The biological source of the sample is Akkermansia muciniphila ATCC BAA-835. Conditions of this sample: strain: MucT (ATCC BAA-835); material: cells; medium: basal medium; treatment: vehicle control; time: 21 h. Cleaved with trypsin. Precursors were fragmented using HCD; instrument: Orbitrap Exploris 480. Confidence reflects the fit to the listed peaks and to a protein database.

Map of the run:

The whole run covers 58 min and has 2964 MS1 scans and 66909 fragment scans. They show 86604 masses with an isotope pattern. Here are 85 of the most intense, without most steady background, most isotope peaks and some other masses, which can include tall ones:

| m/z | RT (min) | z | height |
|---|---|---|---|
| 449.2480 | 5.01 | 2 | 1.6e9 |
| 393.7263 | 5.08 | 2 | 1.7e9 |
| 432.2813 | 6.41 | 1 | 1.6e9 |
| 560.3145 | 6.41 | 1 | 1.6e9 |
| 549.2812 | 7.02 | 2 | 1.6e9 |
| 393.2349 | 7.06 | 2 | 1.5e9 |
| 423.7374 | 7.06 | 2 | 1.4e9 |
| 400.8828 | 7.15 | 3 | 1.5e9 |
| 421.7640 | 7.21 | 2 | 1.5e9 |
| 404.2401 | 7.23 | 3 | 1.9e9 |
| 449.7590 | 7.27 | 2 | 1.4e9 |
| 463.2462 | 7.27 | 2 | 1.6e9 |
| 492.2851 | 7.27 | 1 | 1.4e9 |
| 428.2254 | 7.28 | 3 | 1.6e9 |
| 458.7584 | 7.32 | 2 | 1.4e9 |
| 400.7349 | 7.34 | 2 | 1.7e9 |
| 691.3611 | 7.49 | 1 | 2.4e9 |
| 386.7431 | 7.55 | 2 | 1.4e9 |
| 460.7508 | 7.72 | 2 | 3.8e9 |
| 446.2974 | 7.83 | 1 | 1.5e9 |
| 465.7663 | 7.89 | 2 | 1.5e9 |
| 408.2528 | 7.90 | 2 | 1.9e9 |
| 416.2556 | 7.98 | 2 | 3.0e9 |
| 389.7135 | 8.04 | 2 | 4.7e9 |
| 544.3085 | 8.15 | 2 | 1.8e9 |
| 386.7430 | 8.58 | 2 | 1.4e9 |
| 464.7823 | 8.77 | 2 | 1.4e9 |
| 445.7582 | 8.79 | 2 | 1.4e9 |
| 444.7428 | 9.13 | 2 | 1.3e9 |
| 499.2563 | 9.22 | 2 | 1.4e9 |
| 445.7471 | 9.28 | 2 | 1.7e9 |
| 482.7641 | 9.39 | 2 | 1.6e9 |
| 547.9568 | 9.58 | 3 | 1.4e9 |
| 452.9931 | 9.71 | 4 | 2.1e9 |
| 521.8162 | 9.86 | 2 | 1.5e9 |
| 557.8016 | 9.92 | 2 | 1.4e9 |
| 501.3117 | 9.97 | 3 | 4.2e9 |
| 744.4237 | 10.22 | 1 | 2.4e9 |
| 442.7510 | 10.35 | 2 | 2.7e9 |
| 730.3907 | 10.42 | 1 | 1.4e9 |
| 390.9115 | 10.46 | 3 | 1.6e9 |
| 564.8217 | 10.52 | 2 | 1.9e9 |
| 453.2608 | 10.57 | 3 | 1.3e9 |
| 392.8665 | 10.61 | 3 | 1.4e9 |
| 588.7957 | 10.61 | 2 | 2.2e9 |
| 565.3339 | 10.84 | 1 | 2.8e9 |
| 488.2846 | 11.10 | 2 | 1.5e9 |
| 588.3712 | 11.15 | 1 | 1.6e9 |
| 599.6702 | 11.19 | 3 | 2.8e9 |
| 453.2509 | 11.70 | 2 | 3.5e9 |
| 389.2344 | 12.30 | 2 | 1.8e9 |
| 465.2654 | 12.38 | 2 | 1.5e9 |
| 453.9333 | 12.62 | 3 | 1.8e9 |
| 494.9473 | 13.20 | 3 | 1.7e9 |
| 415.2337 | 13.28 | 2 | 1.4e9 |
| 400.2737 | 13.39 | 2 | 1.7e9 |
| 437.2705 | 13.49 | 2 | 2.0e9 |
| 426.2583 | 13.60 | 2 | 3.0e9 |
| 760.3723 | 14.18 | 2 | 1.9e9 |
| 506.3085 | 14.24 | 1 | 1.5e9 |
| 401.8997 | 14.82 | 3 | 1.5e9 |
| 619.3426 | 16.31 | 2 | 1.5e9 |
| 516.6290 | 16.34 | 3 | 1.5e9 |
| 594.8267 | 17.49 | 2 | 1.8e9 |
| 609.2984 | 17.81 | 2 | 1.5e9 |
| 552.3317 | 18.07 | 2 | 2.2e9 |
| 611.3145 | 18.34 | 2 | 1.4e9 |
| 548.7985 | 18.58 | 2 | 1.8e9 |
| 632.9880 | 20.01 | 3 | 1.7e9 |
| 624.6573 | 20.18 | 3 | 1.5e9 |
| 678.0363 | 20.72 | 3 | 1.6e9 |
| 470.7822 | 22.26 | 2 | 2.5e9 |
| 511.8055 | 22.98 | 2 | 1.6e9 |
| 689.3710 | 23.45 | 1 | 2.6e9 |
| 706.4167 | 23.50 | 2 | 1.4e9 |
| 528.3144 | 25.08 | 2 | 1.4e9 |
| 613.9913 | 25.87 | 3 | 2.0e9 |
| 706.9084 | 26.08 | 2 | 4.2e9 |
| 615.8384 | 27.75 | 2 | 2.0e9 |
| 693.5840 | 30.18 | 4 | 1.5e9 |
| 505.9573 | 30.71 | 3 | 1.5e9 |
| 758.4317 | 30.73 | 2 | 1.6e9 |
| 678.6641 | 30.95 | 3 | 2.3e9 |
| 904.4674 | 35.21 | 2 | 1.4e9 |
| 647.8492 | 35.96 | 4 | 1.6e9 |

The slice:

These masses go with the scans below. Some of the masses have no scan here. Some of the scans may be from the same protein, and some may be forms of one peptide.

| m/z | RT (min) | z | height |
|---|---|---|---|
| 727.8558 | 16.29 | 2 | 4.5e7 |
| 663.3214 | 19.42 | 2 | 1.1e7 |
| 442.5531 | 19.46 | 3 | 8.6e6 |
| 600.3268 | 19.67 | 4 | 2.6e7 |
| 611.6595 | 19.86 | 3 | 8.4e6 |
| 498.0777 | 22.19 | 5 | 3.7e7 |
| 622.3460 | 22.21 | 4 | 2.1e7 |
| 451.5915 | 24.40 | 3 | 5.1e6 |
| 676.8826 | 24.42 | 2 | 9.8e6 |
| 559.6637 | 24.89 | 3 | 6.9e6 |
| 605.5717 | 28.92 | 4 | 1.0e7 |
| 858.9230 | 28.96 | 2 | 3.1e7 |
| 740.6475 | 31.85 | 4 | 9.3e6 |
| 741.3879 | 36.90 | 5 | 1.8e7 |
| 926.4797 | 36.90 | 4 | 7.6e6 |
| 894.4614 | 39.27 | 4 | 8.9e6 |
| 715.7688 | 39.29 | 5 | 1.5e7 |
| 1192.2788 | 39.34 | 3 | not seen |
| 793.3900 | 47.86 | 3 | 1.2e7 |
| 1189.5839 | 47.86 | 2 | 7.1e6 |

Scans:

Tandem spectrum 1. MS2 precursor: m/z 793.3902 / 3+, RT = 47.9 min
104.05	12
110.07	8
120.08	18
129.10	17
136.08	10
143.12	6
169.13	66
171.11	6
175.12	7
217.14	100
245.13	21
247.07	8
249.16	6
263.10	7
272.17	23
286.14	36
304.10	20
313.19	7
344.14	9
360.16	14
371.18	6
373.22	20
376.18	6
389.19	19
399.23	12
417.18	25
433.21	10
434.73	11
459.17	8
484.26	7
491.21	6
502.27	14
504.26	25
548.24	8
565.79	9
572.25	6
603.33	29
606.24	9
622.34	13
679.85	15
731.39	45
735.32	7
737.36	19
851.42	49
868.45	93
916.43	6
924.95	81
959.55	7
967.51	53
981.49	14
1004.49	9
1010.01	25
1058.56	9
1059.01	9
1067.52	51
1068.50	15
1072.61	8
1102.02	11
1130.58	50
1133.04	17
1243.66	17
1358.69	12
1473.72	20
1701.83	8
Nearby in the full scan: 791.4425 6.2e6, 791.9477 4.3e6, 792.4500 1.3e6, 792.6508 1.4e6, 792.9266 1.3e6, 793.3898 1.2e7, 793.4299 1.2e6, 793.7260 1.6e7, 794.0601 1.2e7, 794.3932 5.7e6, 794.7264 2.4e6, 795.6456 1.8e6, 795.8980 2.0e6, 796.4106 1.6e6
Annotated peaks:
immonium M	104.05
immonium H	110.07
immonium F	120.08
immonium Y	136.08
int. GL-CO	143.12
int. GL	171.11
y1	175.12
a2	217.14
b2	245.13
int. MD	247.07
int. FD	263.10
y2	272.17
int. DGL	286.14
int. MDG	304.10
int. DLD	344.14
b3	360.16
y3	373.22
int. LFD	376.18
a4	389.19
b4	417.18
int. DGLF	433.21
y7²⁺	434.73
int. DLDD	459.17
y8²⁺	484.26
y4	504.26
y9²⁺	565.79
y5	603.33
y10²⁺	622.34
y11²⁺	679.85
y6	731.39
y12²⁺	737.36
y14²⁺	851.42
y7	868.45
y15-NH3²⁺	916.43
y15²⁺	924.95
y8	967.51
y16²⁺	981.49
y17²⁺	1010.01
y18-NH3²⁺	1059.01
y18²⁺	1067.52
y9	1130.58
y19²⁺	1133.04
y10	1243.66
y11	1358.69
y12	1473.72
y14	1701.83
Candidates, best first:
1. IMDGLFDLDDLYVHQVMTPR (prob. 0.99)
From: HlyC/CorC family transporter (Amuc_0380, B2UNA7)

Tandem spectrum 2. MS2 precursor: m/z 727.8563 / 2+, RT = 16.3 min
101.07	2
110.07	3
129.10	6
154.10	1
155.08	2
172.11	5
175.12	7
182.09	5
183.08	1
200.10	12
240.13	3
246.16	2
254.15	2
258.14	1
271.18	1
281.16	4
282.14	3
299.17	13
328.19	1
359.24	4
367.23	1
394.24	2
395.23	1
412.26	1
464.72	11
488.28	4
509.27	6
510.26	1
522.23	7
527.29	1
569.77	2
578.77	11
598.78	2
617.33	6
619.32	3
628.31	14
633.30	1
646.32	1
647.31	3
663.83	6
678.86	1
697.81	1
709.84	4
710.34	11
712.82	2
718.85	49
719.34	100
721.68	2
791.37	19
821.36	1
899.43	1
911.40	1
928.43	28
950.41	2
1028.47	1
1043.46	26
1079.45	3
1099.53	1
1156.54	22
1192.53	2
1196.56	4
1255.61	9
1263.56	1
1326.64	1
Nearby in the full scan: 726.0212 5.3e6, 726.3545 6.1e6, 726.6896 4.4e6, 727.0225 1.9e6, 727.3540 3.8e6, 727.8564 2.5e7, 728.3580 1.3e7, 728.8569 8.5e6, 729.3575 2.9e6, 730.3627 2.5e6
Annotated peaks: no ion series assigned
Candidates, best first: unidentified

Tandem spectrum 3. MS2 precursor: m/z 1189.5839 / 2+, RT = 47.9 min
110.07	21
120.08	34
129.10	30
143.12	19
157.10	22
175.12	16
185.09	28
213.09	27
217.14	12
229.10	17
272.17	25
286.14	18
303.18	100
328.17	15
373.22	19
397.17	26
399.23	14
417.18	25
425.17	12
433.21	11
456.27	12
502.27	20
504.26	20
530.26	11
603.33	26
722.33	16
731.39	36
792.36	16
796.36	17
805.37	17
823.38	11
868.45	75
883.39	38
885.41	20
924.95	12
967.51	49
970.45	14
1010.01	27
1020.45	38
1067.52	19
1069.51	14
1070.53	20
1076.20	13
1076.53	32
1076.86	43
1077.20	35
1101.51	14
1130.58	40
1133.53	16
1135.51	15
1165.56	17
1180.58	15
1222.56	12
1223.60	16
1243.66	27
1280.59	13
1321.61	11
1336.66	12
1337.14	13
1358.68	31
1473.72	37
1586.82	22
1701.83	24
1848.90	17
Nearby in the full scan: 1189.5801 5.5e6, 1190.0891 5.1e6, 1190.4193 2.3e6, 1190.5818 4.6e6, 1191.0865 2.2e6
Same neutral mass as scan 1, in a different charge state and at about the same time. Shared peaks include scan 1's y9, y10, y11, y12, y14, y15²⁺, y17²⁺ and y18²⁺.
Annotated peaks:
immonium H	110.07
immonium F	120.08
y1	175.12
a2	217.14
y2	272.17
int. DGL	286.14
y3	373.22
b4	417.18
int. DGLF	433.21
a5	502.27
y4	504.26
b5	530.26
y5	603.33
y6	731.39
b7	792.36
y7	868.45
y15²⁺	924.95
y8	967.51
y17²⁺	1010.01
y18²⁺	1067.52
y9	1130.58
precursor-H2O²⁺	1180.58
y10	1243.66
y11	1358.68
y12	1473.72
y13	1586.82
y14	1701.83
y15	1848.90
Candidates, best first:
1. IMDGLFDLDDLYVHQVMTPR (prob. 0.99)
From: HlyC/CorC family transporter (Amuc_0380, B2UNA7)

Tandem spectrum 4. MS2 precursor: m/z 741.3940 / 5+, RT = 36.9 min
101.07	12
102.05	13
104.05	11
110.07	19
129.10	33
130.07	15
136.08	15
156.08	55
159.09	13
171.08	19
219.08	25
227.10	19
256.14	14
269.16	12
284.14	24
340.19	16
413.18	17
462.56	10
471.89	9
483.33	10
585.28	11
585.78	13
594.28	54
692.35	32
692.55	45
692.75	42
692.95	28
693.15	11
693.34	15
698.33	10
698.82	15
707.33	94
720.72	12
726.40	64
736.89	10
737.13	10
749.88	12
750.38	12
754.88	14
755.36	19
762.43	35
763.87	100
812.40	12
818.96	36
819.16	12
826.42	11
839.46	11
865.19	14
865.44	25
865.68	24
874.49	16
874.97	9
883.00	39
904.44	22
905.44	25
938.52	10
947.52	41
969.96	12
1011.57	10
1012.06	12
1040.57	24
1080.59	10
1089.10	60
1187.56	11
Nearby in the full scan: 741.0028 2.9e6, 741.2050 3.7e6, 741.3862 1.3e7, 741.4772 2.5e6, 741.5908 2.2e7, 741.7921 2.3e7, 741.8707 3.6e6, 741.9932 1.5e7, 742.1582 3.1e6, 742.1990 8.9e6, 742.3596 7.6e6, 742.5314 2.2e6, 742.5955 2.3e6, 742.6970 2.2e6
Annotated peaks:
immonium Q	101.07
immonium E	102.05
immonium H	110.07
immonium Y	136.08
y1	156.08
immonium W	159.09
int. PE	227.10
int. PW-CO	256.14
y2	269.16
int. PW	284.14
int. PEL	340.19
int. PWE	413.18
b12³⁺	471.89
int. LKQL	483.33
b10-H2O²⁺	585.28
b10-NH3²⁺	585.78
b10²⁺	594.28
b12-H2O²⁺	698.33
b12-NH3²⁺	698.82
b12²⁺	707.33
y18³⁺	726.40
b13-H2O²⁺	754.88
b13-NH3²⁺	755.36
y13²⁺	762.43
b13²⁺	763.87
b14²⁺	812.40
y21³⁺	839.46
y15-NH3²⁺	874.49
y15²⁺	883.00
b15²⁺	905.44
y16-H2O²⁺	938.52
y16²⁺	947.52
b16²⁺	969.96
y17²⁺	1040.57
y18-NH3²⁺	1080.59
y18²⁺	1089.10
b10	1187.56
Candidates, best first:
1. KTTHYGHFTNPELPWEQLDETRLASLKQLLH (prob. 0.90)
From: S-adenosylmethionine synthase (metK, B2UR09)

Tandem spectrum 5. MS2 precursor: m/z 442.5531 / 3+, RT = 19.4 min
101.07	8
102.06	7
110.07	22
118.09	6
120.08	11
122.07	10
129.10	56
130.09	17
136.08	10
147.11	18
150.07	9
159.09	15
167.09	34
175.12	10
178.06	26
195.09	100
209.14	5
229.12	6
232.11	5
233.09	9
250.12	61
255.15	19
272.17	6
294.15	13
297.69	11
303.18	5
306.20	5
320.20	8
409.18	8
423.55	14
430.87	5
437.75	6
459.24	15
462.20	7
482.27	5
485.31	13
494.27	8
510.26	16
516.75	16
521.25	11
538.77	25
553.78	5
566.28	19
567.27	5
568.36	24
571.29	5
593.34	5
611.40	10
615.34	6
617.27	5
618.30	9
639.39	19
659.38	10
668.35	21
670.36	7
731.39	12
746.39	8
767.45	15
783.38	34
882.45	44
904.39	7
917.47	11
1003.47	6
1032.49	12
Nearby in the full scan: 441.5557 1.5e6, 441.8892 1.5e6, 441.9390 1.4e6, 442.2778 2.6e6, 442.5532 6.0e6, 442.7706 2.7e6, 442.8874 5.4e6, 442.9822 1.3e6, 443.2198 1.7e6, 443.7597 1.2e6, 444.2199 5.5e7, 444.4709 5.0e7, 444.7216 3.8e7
Annotated peaks:
immonium H	110.07
y1-H2O	129.10
y1-NH3	130.09
y1	147.11
immonium W	159.09
a2	167.09
b2	195.09
y2-H2O	232.11
y2-NH3	233.09
y2	250.12
b3	294.15
b4	409.18
y10³⁺	423.55
y7²⁺	459.24
y4	462.20
int. LRPD	482.27
y8²⁺	516.75
b9²⁺	538.77
y9²⁺	566.28
y5	618.30
y6	731.39
y7	917.47
y8	1032.49
Candidates, best first:
1. GHVDWLRPDCK (prob. 0.99)
From: S-adenosylmethionine synthase (metK, B2UR09)

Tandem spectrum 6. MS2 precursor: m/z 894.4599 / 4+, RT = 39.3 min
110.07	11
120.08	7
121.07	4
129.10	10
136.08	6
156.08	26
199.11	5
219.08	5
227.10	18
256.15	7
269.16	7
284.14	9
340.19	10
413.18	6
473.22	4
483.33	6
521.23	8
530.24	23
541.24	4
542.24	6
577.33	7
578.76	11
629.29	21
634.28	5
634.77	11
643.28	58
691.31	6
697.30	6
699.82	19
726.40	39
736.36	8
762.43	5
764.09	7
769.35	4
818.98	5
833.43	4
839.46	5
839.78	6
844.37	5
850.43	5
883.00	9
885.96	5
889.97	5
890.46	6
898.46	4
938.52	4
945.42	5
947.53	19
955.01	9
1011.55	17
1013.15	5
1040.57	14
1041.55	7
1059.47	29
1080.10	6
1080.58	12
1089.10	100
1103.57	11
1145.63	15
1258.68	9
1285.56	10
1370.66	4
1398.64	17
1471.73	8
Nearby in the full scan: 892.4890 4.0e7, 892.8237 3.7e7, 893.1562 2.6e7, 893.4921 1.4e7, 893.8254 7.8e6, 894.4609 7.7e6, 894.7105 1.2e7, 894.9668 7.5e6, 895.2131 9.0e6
Relative to scan 4, this peptide measures about 128.12 Da lighter. Recurring here: scan 4's y2, y13²⁺, y15²⁺, y16²⁺, y17²⁺, y18²⁺, y18³⁺ and y21³⁺. Shifted by that mass, divided by the ion's charge: scan 4's b12²⁺ to 643.28 (b11²⁺ here), b13²⁺ to 699.82 (b12²⁺ here).
Annotated peaks:
immonium H	110.07
immonium F	120.08
immonium Y	136.08
y1	156.08
int. PE-CO	199.11
int. PE	227.10
int. PW-CO	256.15
y2	269.16
int. PW	284.14
int. PWE	413.18
b8²⁺	473.22
int. LKQL	483.33
b9-H2O²⁺	521.23
b9²⁺	530.24
int. PWEQ	541.24
b5-H2O	542.24
b10²⁺	578.76
b11-H2O²⁺	634.28
b11-NH3²⁺	634.77
b11²⁺	643.28
b12-NH3²⁺	691.31
b6	697.30
b12²⁺	699.82
y18³⁺	726.40
y13²⁺	762.43
y19³⁺	764.09
int. PWEQLD	769.35
y14²⁺	818.98
y21³⁺	839.46
b7	844.37
y15²⁺	883.00
y16-H2O²⁺	938.52
b8	945.42
y16²⁺	947.53
y17²⁺	1040.57
b9	1059.47
y18-NH3²⁺	1080.58
y18²⁺	1089.10
y19²⁺	1145.63
y21²⁺	1258.68
b11	1285.56
a12	1370.66
b12	1398.64
Candidates, best first:
1. TTHYGHFTNPELPWEQLDETRLASLKQLLH (prob. 0.90)
From: S-adenosylmethionine synthase (metK, B2UR09)

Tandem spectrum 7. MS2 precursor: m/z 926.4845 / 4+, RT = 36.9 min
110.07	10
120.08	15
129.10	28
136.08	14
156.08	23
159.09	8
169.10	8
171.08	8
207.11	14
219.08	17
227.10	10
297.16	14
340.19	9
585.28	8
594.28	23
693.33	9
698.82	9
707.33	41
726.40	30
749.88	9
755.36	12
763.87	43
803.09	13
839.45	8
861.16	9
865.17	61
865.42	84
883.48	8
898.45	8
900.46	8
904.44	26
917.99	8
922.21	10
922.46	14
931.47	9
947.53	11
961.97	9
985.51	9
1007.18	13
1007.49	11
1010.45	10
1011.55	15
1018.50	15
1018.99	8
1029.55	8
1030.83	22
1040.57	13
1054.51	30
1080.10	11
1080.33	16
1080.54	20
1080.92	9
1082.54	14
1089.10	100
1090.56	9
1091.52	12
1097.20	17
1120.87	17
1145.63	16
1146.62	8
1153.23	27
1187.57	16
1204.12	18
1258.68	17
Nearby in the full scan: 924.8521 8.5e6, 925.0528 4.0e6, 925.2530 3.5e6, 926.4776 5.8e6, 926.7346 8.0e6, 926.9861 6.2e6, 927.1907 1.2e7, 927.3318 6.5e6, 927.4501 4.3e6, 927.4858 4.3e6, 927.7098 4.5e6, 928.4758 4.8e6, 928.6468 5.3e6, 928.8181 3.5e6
Same neutral mass as scan 4, in a different charge state and at about the same time. Shared peaks include that scan's b12²⁺, b13²⁺, y1, y16²⁺, y17²⁺, y18²⁺, y18³⁺ and y21³⁺.
Annotated peaks:
immonium H	110.07
immonium F	120.08
immonium Y	136.08
y1	156.08
immonium W	159.09
int. PEL	340.19
b10-H2O²⁺	585.28
b10²⁺	594.28
b12-NH3²⁺	698.82
b12²⁺	707.33
y18³⁺	726.40
b13-NH3²⁺	755.36
b13²⁺	763.87
y21³⁺	839.45
y16²⁺	947.53
y17²⁺	1040.57
y18²⁺	1089.10
y19²⁺	1145.63
b10	1187.57
y21²⁺	1258.68
Candidates, best first:
1. KTTHYGHFTNPELPWEQLDETRLASLKQLLH (prob. 0.60)
From: S-adenosylmethionine synthase (metK, B2UR09), if the peptide is right

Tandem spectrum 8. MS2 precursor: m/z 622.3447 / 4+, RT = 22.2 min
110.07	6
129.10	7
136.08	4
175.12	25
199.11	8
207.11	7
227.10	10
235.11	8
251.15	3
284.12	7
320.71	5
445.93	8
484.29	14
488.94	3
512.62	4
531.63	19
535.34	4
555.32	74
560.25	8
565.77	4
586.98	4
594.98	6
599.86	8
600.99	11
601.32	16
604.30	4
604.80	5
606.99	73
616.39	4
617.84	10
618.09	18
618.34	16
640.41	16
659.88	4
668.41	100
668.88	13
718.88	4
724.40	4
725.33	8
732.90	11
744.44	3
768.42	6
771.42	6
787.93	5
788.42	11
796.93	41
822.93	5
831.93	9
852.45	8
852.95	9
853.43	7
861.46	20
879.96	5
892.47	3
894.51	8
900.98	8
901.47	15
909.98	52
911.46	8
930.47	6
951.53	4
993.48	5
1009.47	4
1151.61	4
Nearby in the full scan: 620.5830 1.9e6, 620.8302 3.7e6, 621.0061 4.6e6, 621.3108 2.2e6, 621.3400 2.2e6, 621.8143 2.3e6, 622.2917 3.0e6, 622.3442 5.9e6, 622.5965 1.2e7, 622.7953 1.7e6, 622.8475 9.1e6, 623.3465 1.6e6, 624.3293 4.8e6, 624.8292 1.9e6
Annotated peaks:
immonium H	110.07
y1	175.12
int. PE-CO	199.11
int. PE	227.10
int. PEG	284.12
y10³⁺	445.93
b4	484.29
y11³⁺	488.94
y12³⁺	512.62
y13³⁺	531.63
y8²⁺	535.34
b5	555.32
y9²⁺	599.86
y15³⁺	606.99
precursor-H2O⁴⁺	617.84
precursor-NH3⁴⁺	618.09
precursor-NH3⁴⁺ 13C	618.34
a6	640.41
y10-NH3²⁺	659.88
b6	668.41
y11-NH3²⁺	724.40
y11²⁺	732.90
y12²⁺	768.42
b20³⁺	771.42
y13-H2O²⁺	787.93
y13-NH3²⁺	788.42
y13²⁺	796.93
y14-H2O²⁺	852.45
y14-NH3²⁺	852.95
y14²⁺	861.46
b8	894.51
y15-H2O²⁺	900.98
y15-NH3²⁺	901.47
y15²⁺	909.98
b9	951.53
b11	1151.61
Candidates, best first:
1. VRIDAIPEGAEHEQIREIVRR (prob. 0.99)
From: HlyC/CorC family transporter (Amuc_0380, B2UNA7)

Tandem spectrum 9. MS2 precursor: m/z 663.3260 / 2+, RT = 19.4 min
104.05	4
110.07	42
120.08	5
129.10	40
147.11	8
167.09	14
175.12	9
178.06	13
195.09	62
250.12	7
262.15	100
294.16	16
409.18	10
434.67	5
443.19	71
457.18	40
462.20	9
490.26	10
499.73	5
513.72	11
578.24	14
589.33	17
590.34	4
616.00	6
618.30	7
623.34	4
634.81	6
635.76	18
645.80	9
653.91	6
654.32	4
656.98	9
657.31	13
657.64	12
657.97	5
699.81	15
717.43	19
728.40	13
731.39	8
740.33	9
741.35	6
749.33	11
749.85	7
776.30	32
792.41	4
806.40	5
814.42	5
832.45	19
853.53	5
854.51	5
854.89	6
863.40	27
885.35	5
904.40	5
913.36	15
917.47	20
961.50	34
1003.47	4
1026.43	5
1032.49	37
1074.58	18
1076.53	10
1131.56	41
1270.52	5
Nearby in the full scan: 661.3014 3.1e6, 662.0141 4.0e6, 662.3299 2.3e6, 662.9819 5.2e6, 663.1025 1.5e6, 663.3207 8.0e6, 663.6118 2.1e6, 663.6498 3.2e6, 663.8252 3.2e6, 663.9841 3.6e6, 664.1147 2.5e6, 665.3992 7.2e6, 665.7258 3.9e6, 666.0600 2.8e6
The same neutral mass as scan 5, at another charge and at about the same time. Shared peaks include scan 5's b4, y1, y2, y4, y5, y6, y7 and y8.
Annotated peaks:
immonium H	110.07
y1-H2O	129.10
y1	147.11
a2	167.09
b2	195.09
y2	250.12
b3	294.16
b4	409.18
y4	462.20
y5	618.30
y10²⁺	634.81
precursor-H2O²⁺	654.32
y6	731.39
y7	917.47
b8	961.50
y8	1032.49
b9	1076.53
y9	1131.56
Candidates, best first:
1. GHVDWLRPDCK (prob. 0.99)
From: S-adenosylmethionine synthase (metK, B2UR09)

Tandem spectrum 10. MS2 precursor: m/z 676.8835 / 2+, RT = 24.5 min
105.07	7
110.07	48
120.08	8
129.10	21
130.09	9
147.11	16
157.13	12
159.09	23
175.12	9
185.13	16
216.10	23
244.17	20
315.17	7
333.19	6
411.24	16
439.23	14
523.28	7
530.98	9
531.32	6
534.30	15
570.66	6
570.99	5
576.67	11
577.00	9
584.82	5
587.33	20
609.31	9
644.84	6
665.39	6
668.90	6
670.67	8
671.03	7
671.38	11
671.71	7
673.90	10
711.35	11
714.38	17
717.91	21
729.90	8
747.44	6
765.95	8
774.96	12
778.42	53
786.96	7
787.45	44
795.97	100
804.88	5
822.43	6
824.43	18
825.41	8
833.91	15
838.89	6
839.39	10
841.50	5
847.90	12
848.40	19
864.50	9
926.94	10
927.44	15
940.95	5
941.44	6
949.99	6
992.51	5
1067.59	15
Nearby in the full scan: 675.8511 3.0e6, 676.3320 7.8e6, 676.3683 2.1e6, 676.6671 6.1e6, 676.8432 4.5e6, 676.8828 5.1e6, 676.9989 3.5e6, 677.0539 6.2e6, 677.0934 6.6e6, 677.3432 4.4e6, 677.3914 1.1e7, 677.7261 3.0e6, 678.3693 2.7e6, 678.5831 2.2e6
Annotated peaks:
immonium H	110.07
y1-H2O	129.10
y1-NH3	130.09
y1	147.11
a2	157.13
b2	185.13
y2	244.17
y9²⁺	534.30
y10²⁺	584.82
y7	841.50
y9	1067.59
Candidates, best first:
1. ALTPEYIHAIPK (prob. 0.90)
From: HlyC/CorC family transporter (Amuc_0380, B2UNA7)

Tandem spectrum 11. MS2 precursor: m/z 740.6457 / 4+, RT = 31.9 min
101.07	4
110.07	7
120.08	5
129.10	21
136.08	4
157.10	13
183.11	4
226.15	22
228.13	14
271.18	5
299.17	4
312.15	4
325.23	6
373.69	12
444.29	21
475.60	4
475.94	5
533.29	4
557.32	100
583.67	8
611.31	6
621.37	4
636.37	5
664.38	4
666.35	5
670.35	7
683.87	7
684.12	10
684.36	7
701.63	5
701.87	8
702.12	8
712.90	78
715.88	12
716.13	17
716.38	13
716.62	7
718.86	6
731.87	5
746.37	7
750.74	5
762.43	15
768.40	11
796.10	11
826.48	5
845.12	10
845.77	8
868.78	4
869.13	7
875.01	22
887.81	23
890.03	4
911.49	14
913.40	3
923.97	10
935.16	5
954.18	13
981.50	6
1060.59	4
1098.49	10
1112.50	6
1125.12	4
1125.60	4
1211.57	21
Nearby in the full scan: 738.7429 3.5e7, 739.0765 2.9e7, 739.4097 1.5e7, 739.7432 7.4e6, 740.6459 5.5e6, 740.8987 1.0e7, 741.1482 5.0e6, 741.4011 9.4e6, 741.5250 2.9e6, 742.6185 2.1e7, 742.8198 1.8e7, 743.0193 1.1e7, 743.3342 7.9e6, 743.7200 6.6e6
Annotated peaks:
immonium H	110.07
immonium F	120.08
a2	129.10
b2	157.10
int. PK	226.15
b3	228.13
a4	271.18
b4	299.17
int. PVD	312.15
int. PKV	325.23
y4	444.29
y13³⁺	475.60
y13³⁺ 13C	475.94
y10²⁺	557.32
y16³⁺	583.67
y17³⁺	621.37
int. PKVPVD	636.37
y12²⁺	664.38
int. PTSLRD	670.35
y25⁴⁺	683.87
y25⁴⁺ 13C	684.12
y26⁴⁺	701.63
y26⁴⁺ 13C	701.87
y26⁴⁺ 13C2	702.12
y13²⁺	712.90
y27⁴⁺	715.88
y27⁴⁺ 13C	716.13
y27⁴⁺ 13C2	716.38
b14²⁺	718.86
y14²⁺	762.43
b15²⁺	768.40
y21³⁺	796.10
y15²⁺	826.48
y22³⁺	845.12
y16²⁺	875.01
y24³⁺	887.81
y25³⁺	911.49
b18²⁺	923.97
y26³⁺	935.16
y27³⁺	954.18
y19²⁺	1060.59
b11	1098.49
y20²⁺	1125.12
b12	1211.57
Candidates, best first:
1. VGAAGAFHEEELPKVPVDPTSLRDVRGL (prob. 0.99)
From: MotA/TolQ/ExbB proton channel (Amuc_1238, B2URH8)

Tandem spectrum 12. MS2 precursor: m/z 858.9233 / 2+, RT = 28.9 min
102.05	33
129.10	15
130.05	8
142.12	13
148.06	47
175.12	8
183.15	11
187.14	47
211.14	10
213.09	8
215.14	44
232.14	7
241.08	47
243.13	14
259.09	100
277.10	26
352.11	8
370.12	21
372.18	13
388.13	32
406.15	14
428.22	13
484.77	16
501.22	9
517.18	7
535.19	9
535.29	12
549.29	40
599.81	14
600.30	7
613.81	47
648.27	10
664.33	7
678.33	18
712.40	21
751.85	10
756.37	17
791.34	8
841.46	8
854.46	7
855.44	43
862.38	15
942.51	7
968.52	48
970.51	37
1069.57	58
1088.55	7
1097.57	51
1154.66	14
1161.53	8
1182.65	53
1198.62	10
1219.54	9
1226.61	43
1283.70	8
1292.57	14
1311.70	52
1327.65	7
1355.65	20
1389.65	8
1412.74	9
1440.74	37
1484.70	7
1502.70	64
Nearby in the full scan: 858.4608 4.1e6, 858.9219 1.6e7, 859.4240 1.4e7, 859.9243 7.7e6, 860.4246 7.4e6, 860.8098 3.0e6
Annotated peaks:
immonium E	102.05
y1-H2O	130.05
y1	148.06
int. PL-CO	183.15
a2	187.14
int. PL	211.14
b2	215.14
int. LE	243.13
y2-H2O	259.09
y2	277.10
int. LEE	372.18
y3-H2O	388.13
y3	406.15
int. LEEE	501.22
y4-H2O	517.18
y4	535.19
b9²⁺	535.29
y5	648.27
y12²⁺	751.85
int. PLMREE	756.37
b7	841.46
b8	970.51
b9	1069.57
a10	1154.66
y9	1161.53
b10	1182.65
a11	1283.70
y10	1292.57
b11	1311.70
a12	1412.74
b12	1440.74
y12-H2O	1484.70
y12	1502.70
Candidates, best first:
1. ITPLMREEVLEEEE (prob. 0.99)
From: HlyC/CorC family transporter (Amuc_0380, B2UNA7)

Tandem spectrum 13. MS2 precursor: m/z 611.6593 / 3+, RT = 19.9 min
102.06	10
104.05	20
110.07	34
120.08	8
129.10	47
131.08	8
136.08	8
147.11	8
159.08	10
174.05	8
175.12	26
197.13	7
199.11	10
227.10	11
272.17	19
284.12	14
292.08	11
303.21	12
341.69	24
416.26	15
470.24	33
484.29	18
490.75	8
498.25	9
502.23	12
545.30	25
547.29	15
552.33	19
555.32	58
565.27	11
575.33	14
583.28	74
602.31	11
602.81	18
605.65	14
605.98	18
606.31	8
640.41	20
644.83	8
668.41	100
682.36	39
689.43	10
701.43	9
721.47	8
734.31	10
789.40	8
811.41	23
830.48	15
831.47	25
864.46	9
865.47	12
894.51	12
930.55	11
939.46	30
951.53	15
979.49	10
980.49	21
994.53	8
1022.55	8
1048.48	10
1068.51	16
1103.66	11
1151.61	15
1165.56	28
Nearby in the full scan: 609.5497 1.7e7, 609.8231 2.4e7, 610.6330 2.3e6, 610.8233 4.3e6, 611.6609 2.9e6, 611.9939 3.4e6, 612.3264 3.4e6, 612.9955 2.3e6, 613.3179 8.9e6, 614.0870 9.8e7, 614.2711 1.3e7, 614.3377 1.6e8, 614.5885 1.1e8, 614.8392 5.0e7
Against scan 8, the neutral mass is about 653.39 Da lighter. Recurring here: scan 8's b4, b5, b6, b8, b9, b11 and y1. Shifted by that mass, divided by the ion's charge: that scan's y13²⁺ to 470.24 (y8²⁺ here), y15²⁺ to 583.28 (y10²⁺ here).
Annotated peaks:
immonium E	102.06
immonium H	110.07
b2-NH3²⁺	120.08
y1	175.12
int. PE-CO	199.11
int. PE	227.10
int. PEG	284.12
y5²⁺	341.69
y3	416.26
y8²⁺	470.24
b4	484.29
y4	545.30
b5	555.32
y10²⁺	583.28
precursor-H2O³⁺	605.65
precursor-NH3³⁺	605.98
a6	640.41
b12²⁺	644.83
b6	668.41
y5	682.36
y14²⁺	789.40
y6	811.41
b8	894.51
y8	939.46
b9	951.53
y9	1068.51
b11	1151.61
y10	1165.56
Candidates, best first:
1. VRIDAIPEGAEHEQIR (prob. 0.99)
From: HlyC/CorC family transporter (Amuc_0380, B2UNA7)

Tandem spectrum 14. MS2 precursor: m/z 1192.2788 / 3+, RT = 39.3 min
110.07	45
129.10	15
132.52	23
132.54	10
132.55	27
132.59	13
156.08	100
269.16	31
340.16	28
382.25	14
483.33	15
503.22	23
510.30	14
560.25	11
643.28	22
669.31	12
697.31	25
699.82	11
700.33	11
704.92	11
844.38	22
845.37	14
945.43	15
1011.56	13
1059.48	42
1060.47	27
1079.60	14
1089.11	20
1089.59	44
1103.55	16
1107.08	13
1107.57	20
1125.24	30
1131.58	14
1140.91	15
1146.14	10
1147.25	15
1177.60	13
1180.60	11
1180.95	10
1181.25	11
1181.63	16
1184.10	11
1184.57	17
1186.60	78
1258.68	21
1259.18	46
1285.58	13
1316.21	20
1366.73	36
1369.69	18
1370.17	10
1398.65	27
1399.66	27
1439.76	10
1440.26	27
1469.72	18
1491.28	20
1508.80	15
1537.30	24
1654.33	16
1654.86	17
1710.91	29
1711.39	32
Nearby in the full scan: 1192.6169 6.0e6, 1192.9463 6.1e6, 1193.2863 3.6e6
Same neutral mass as scan 6, in a different charge state and at about the same time. The peaks in common include that scan's b11, b11²⁺, b12, b12²⁺, y1, y2, y18²⁺ and y21²⁺.
Annotated peaks:
immonium H	110.07
y1	156.08
y2	269.16
b3	340.16
y3	382.25
int. LKQL	483.33
b4	503.22
y4	510.30
b5	560.25
b11²⁺	643.28
a6	669.31
b6	697.31
b12²⁺	699.82
b12²⁺ 13C	700.33
y12²⁺	704.92
b7	844.38
b8	945.43
b9	1059.48
y18²⁺	1089.11
precursor-NH3³⁺	1186.60
y21²⁺	1258.68
y21²⁺ 13C	1259.18
b11	1285.58
b12	1398.65
y24²⁺	1439.76
y24²⁺ 13C	1440.26
Candidates, best first:
1. TTHYGHFTNPELPWEQLDETRLASLKQLLH (prob. 0.90)
From: S-adenosylmethionine synthase (metK, B2UR09)

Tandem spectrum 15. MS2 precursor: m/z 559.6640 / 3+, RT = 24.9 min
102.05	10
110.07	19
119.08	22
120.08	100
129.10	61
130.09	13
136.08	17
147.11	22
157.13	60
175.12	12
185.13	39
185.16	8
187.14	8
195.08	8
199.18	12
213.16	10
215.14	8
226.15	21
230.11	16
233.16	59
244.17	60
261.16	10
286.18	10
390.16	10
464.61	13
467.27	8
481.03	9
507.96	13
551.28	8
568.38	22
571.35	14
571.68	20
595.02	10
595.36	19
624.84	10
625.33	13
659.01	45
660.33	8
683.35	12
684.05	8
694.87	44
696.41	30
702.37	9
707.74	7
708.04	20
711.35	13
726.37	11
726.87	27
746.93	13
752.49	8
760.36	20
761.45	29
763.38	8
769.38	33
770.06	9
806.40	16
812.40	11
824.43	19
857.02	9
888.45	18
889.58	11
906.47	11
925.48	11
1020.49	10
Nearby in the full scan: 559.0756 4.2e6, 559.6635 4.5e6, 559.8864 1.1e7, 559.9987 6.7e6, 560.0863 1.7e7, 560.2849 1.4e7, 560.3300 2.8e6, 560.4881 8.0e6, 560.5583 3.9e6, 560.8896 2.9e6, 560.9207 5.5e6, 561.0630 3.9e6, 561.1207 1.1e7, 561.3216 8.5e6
Against scan 10, this peptide measures about 324.22 Da heavier. Shared peaks include that scan's b2, y1 and y2. Shifted by that mass, divided by the ion's charge: scan 10's y9²⁺ to 696.41 (y12²⁺ here), y10²⁺ to 746.93 (y13²⁺ here).
Annotated peaks:
immonium E	102.05
immonium H	110.07
y1-H2O	129.10
y1-NH3	130.09
immonium Y	136.08
y1	147.11
a2	157.13
b2	185.13
y2-H2O	226.15
y2	244.17
b3	286.18
int. PEY	390.16
y12³⁺	464.61
y5	568.38
y12²⁺	696.41
int. PEYIHA	711.35
y13²⁺	746.93
b8	925.48
Candidates, best first:
1. ALTPEYIHAIPKVPK (prob. 0.90)
From: HlyC/CorC family transporter (Amuc_0380, B2UNA7)

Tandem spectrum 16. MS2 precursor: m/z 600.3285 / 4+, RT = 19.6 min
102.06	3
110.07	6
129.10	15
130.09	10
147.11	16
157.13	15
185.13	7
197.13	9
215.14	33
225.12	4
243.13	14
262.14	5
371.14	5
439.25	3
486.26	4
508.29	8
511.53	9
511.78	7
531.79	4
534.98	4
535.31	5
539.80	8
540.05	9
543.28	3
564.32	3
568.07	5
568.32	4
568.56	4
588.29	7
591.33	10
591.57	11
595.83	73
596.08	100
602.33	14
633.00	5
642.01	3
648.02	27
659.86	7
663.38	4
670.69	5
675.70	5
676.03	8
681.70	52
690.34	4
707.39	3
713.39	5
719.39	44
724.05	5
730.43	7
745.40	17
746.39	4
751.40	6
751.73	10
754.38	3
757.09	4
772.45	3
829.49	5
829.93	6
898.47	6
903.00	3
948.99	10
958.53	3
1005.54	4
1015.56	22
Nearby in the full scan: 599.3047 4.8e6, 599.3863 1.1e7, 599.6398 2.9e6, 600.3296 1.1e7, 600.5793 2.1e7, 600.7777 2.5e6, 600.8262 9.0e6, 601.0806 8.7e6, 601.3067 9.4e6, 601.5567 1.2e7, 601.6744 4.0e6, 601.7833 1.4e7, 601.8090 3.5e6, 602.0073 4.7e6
Annotated peaks: no ion series assigned
Candidates, best first: unidentified

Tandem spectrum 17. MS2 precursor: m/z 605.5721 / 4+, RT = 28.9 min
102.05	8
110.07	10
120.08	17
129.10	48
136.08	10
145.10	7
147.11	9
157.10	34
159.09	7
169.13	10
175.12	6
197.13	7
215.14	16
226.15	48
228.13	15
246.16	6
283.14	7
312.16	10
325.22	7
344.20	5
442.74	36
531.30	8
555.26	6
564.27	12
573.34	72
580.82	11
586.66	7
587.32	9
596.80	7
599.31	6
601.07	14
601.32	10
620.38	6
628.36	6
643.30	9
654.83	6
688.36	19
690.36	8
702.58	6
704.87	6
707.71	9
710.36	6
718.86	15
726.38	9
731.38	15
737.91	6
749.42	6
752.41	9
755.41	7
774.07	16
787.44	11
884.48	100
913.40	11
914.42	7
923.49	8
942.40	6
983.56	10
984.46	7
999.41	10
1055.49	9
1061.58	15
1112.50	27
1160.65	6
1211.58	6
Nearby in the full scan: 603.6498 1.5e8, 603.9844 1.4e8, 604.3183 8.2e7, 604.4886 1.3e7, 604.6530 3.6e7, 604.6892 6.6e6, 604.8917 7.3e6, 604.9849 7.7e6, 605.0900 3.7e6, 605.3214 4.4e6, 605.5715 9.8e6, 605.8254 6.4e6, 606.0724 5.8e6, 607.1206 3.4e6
Compared with scan 11, the neutral mass is about 540.29 Da lighter. Shared peaks include scan 11's b2, b3, b12 and b14²⁺. Moved by the same mass, divided by the ion's charge: that scan's y13²⁺ to 442.74 (y8²⁺ here), y24³⁺ to 707.71 (y19³⁺ here), y25³⁺ to 731.38 (y20³⁺ here), y27³⁺ to 774.07 (y22³⁺ here).
Annotated peaks:
immonium E	102.05
immonium H	110.07
immonium F	120.08
a2	129.10
b2	157.10
int. VP-CO	169.13
y1	175.12
int. VP	197.13
int. PK	226.15
b3	228.13
int. PVD	312.16
int. PKV	325.22
y8²⁺	442.74
y5	573.34
precursor-H2O⁴⁺	601.07
precursor-NH3⁴⁺	601.32
y6	688.36
y19³⁺	707.71
b14-NH3²⁺	710.36
b14²⁺	718.86
y20³⁺	731.38
y22³⁺	774.07
y7	787.44
y8	884.48
y16²⁺	923.49
y9	983.56
b12	1211.58
Candidates, best first:
1. VGAAGAFHEEELPKVPVDPTSLR (prob. 0.99)
From: MotA/TolQ/ExbB proton channel (Amuc_1238, B2URH8)

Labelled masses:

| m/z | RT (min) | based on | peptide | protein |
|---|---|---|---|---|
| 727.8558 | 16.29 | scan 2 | not assigned | - |
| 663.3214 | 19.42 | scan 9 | GHVDWLRPDCK | metK |
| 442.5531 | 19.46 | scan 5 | GHVDWLRPDCK | metK |
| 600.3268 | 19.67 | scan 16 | not assigned | - |
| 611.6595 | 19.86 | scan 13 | VRIDAIPEGAEHEQIR | HlyC/CorC family transporter (B2UNA7) |
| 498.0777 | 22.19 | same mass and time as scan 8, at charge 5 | VRIDAIPEGAEHEQIREIVRR | HlyC/CorC family transporter (B2UNA7) |
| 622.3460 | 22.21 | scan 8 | VRIDAIPEGAEHEQIREIVRR | HlyC/CorC family transporter (B2UNA7) |
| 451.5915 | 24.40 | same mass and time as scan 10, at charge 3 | ALTPEYIHAIPK | HlyC/CorC family transporter (B2UNA7) |
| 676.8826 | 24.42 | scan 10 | ALTPEYIHAIPK | HlyC/CorC family transporter (B2UNA7) |
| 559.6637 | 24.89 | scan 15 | ALTPEYIHAIPKVPK | HlyC/CorC family transporter (B2UNA7) |
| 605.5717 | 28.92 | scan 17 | VGAAGAFHEEELPKVPVDPTSLR | MotA/TolQ/ExbB proton channel (B2URH8) |
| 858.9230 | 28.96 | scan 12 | ITPLMREEVLEEEE | HlyC/CorC family transporter (B2UNA7) |
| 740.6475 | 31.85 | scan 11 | VGAAGAFHEEELPKVPVDPTSLRDVRGL | MotA/TolQ/ExbB proton channel (B2URH8) |
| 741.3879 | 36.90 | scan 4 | KTTHYGHFTNPELPWEQLDETRLASLKQLLH | metK |
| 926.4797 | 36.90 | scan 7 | KTTHYGHFTNPELPWEQLDETRLASLKQLLH (uncertain) | metK, if the peptide is right |
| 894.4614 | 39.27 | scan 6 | TTHYGHFTNPELPWEQLDETRLASLKQLLH | metK |
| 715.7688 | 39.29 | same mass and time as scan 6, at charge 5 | TTHYGHFTNPELPWEQLDETRLASLKQLLH | metK |
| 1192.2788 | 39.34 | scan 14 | TTHYGHFTNPELPWEQLDETRLASLKQLLH | metK |
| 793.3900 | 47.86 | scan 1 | IMDGLFDLDDLYVHQVMTPR | HlyC/CorC family transporter (B2UNA7) |
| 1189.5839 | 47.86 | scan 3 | IMDGLFDLDDLYVHQVMTPR | HlyC/CorC family transporter (B2UNA7) |

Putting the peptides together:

- Scans 1, 3, 8, 10, 12, 13 and 15: 6 peptides of HlyC/CorC family transporter (Amuc_0380, B2UNA7). These scans cover residues 206-246, 280-294 and 428-441 of its 441 residues.
- Scans 4, 5, 6, 9 and 14: 3 peptides of S-adenosylmethionine synthase (metK, B2UR09). These scans cover residues 166-176 and 364-394 of its 394 residues. Scan 7 may belong here too.
- Scans 11 and 17: 2 peptides of MotA/TolQ/ExbB proton channel (Amuc_1238, B2URH8). These scans cover residues 236-263 of its 263 residues.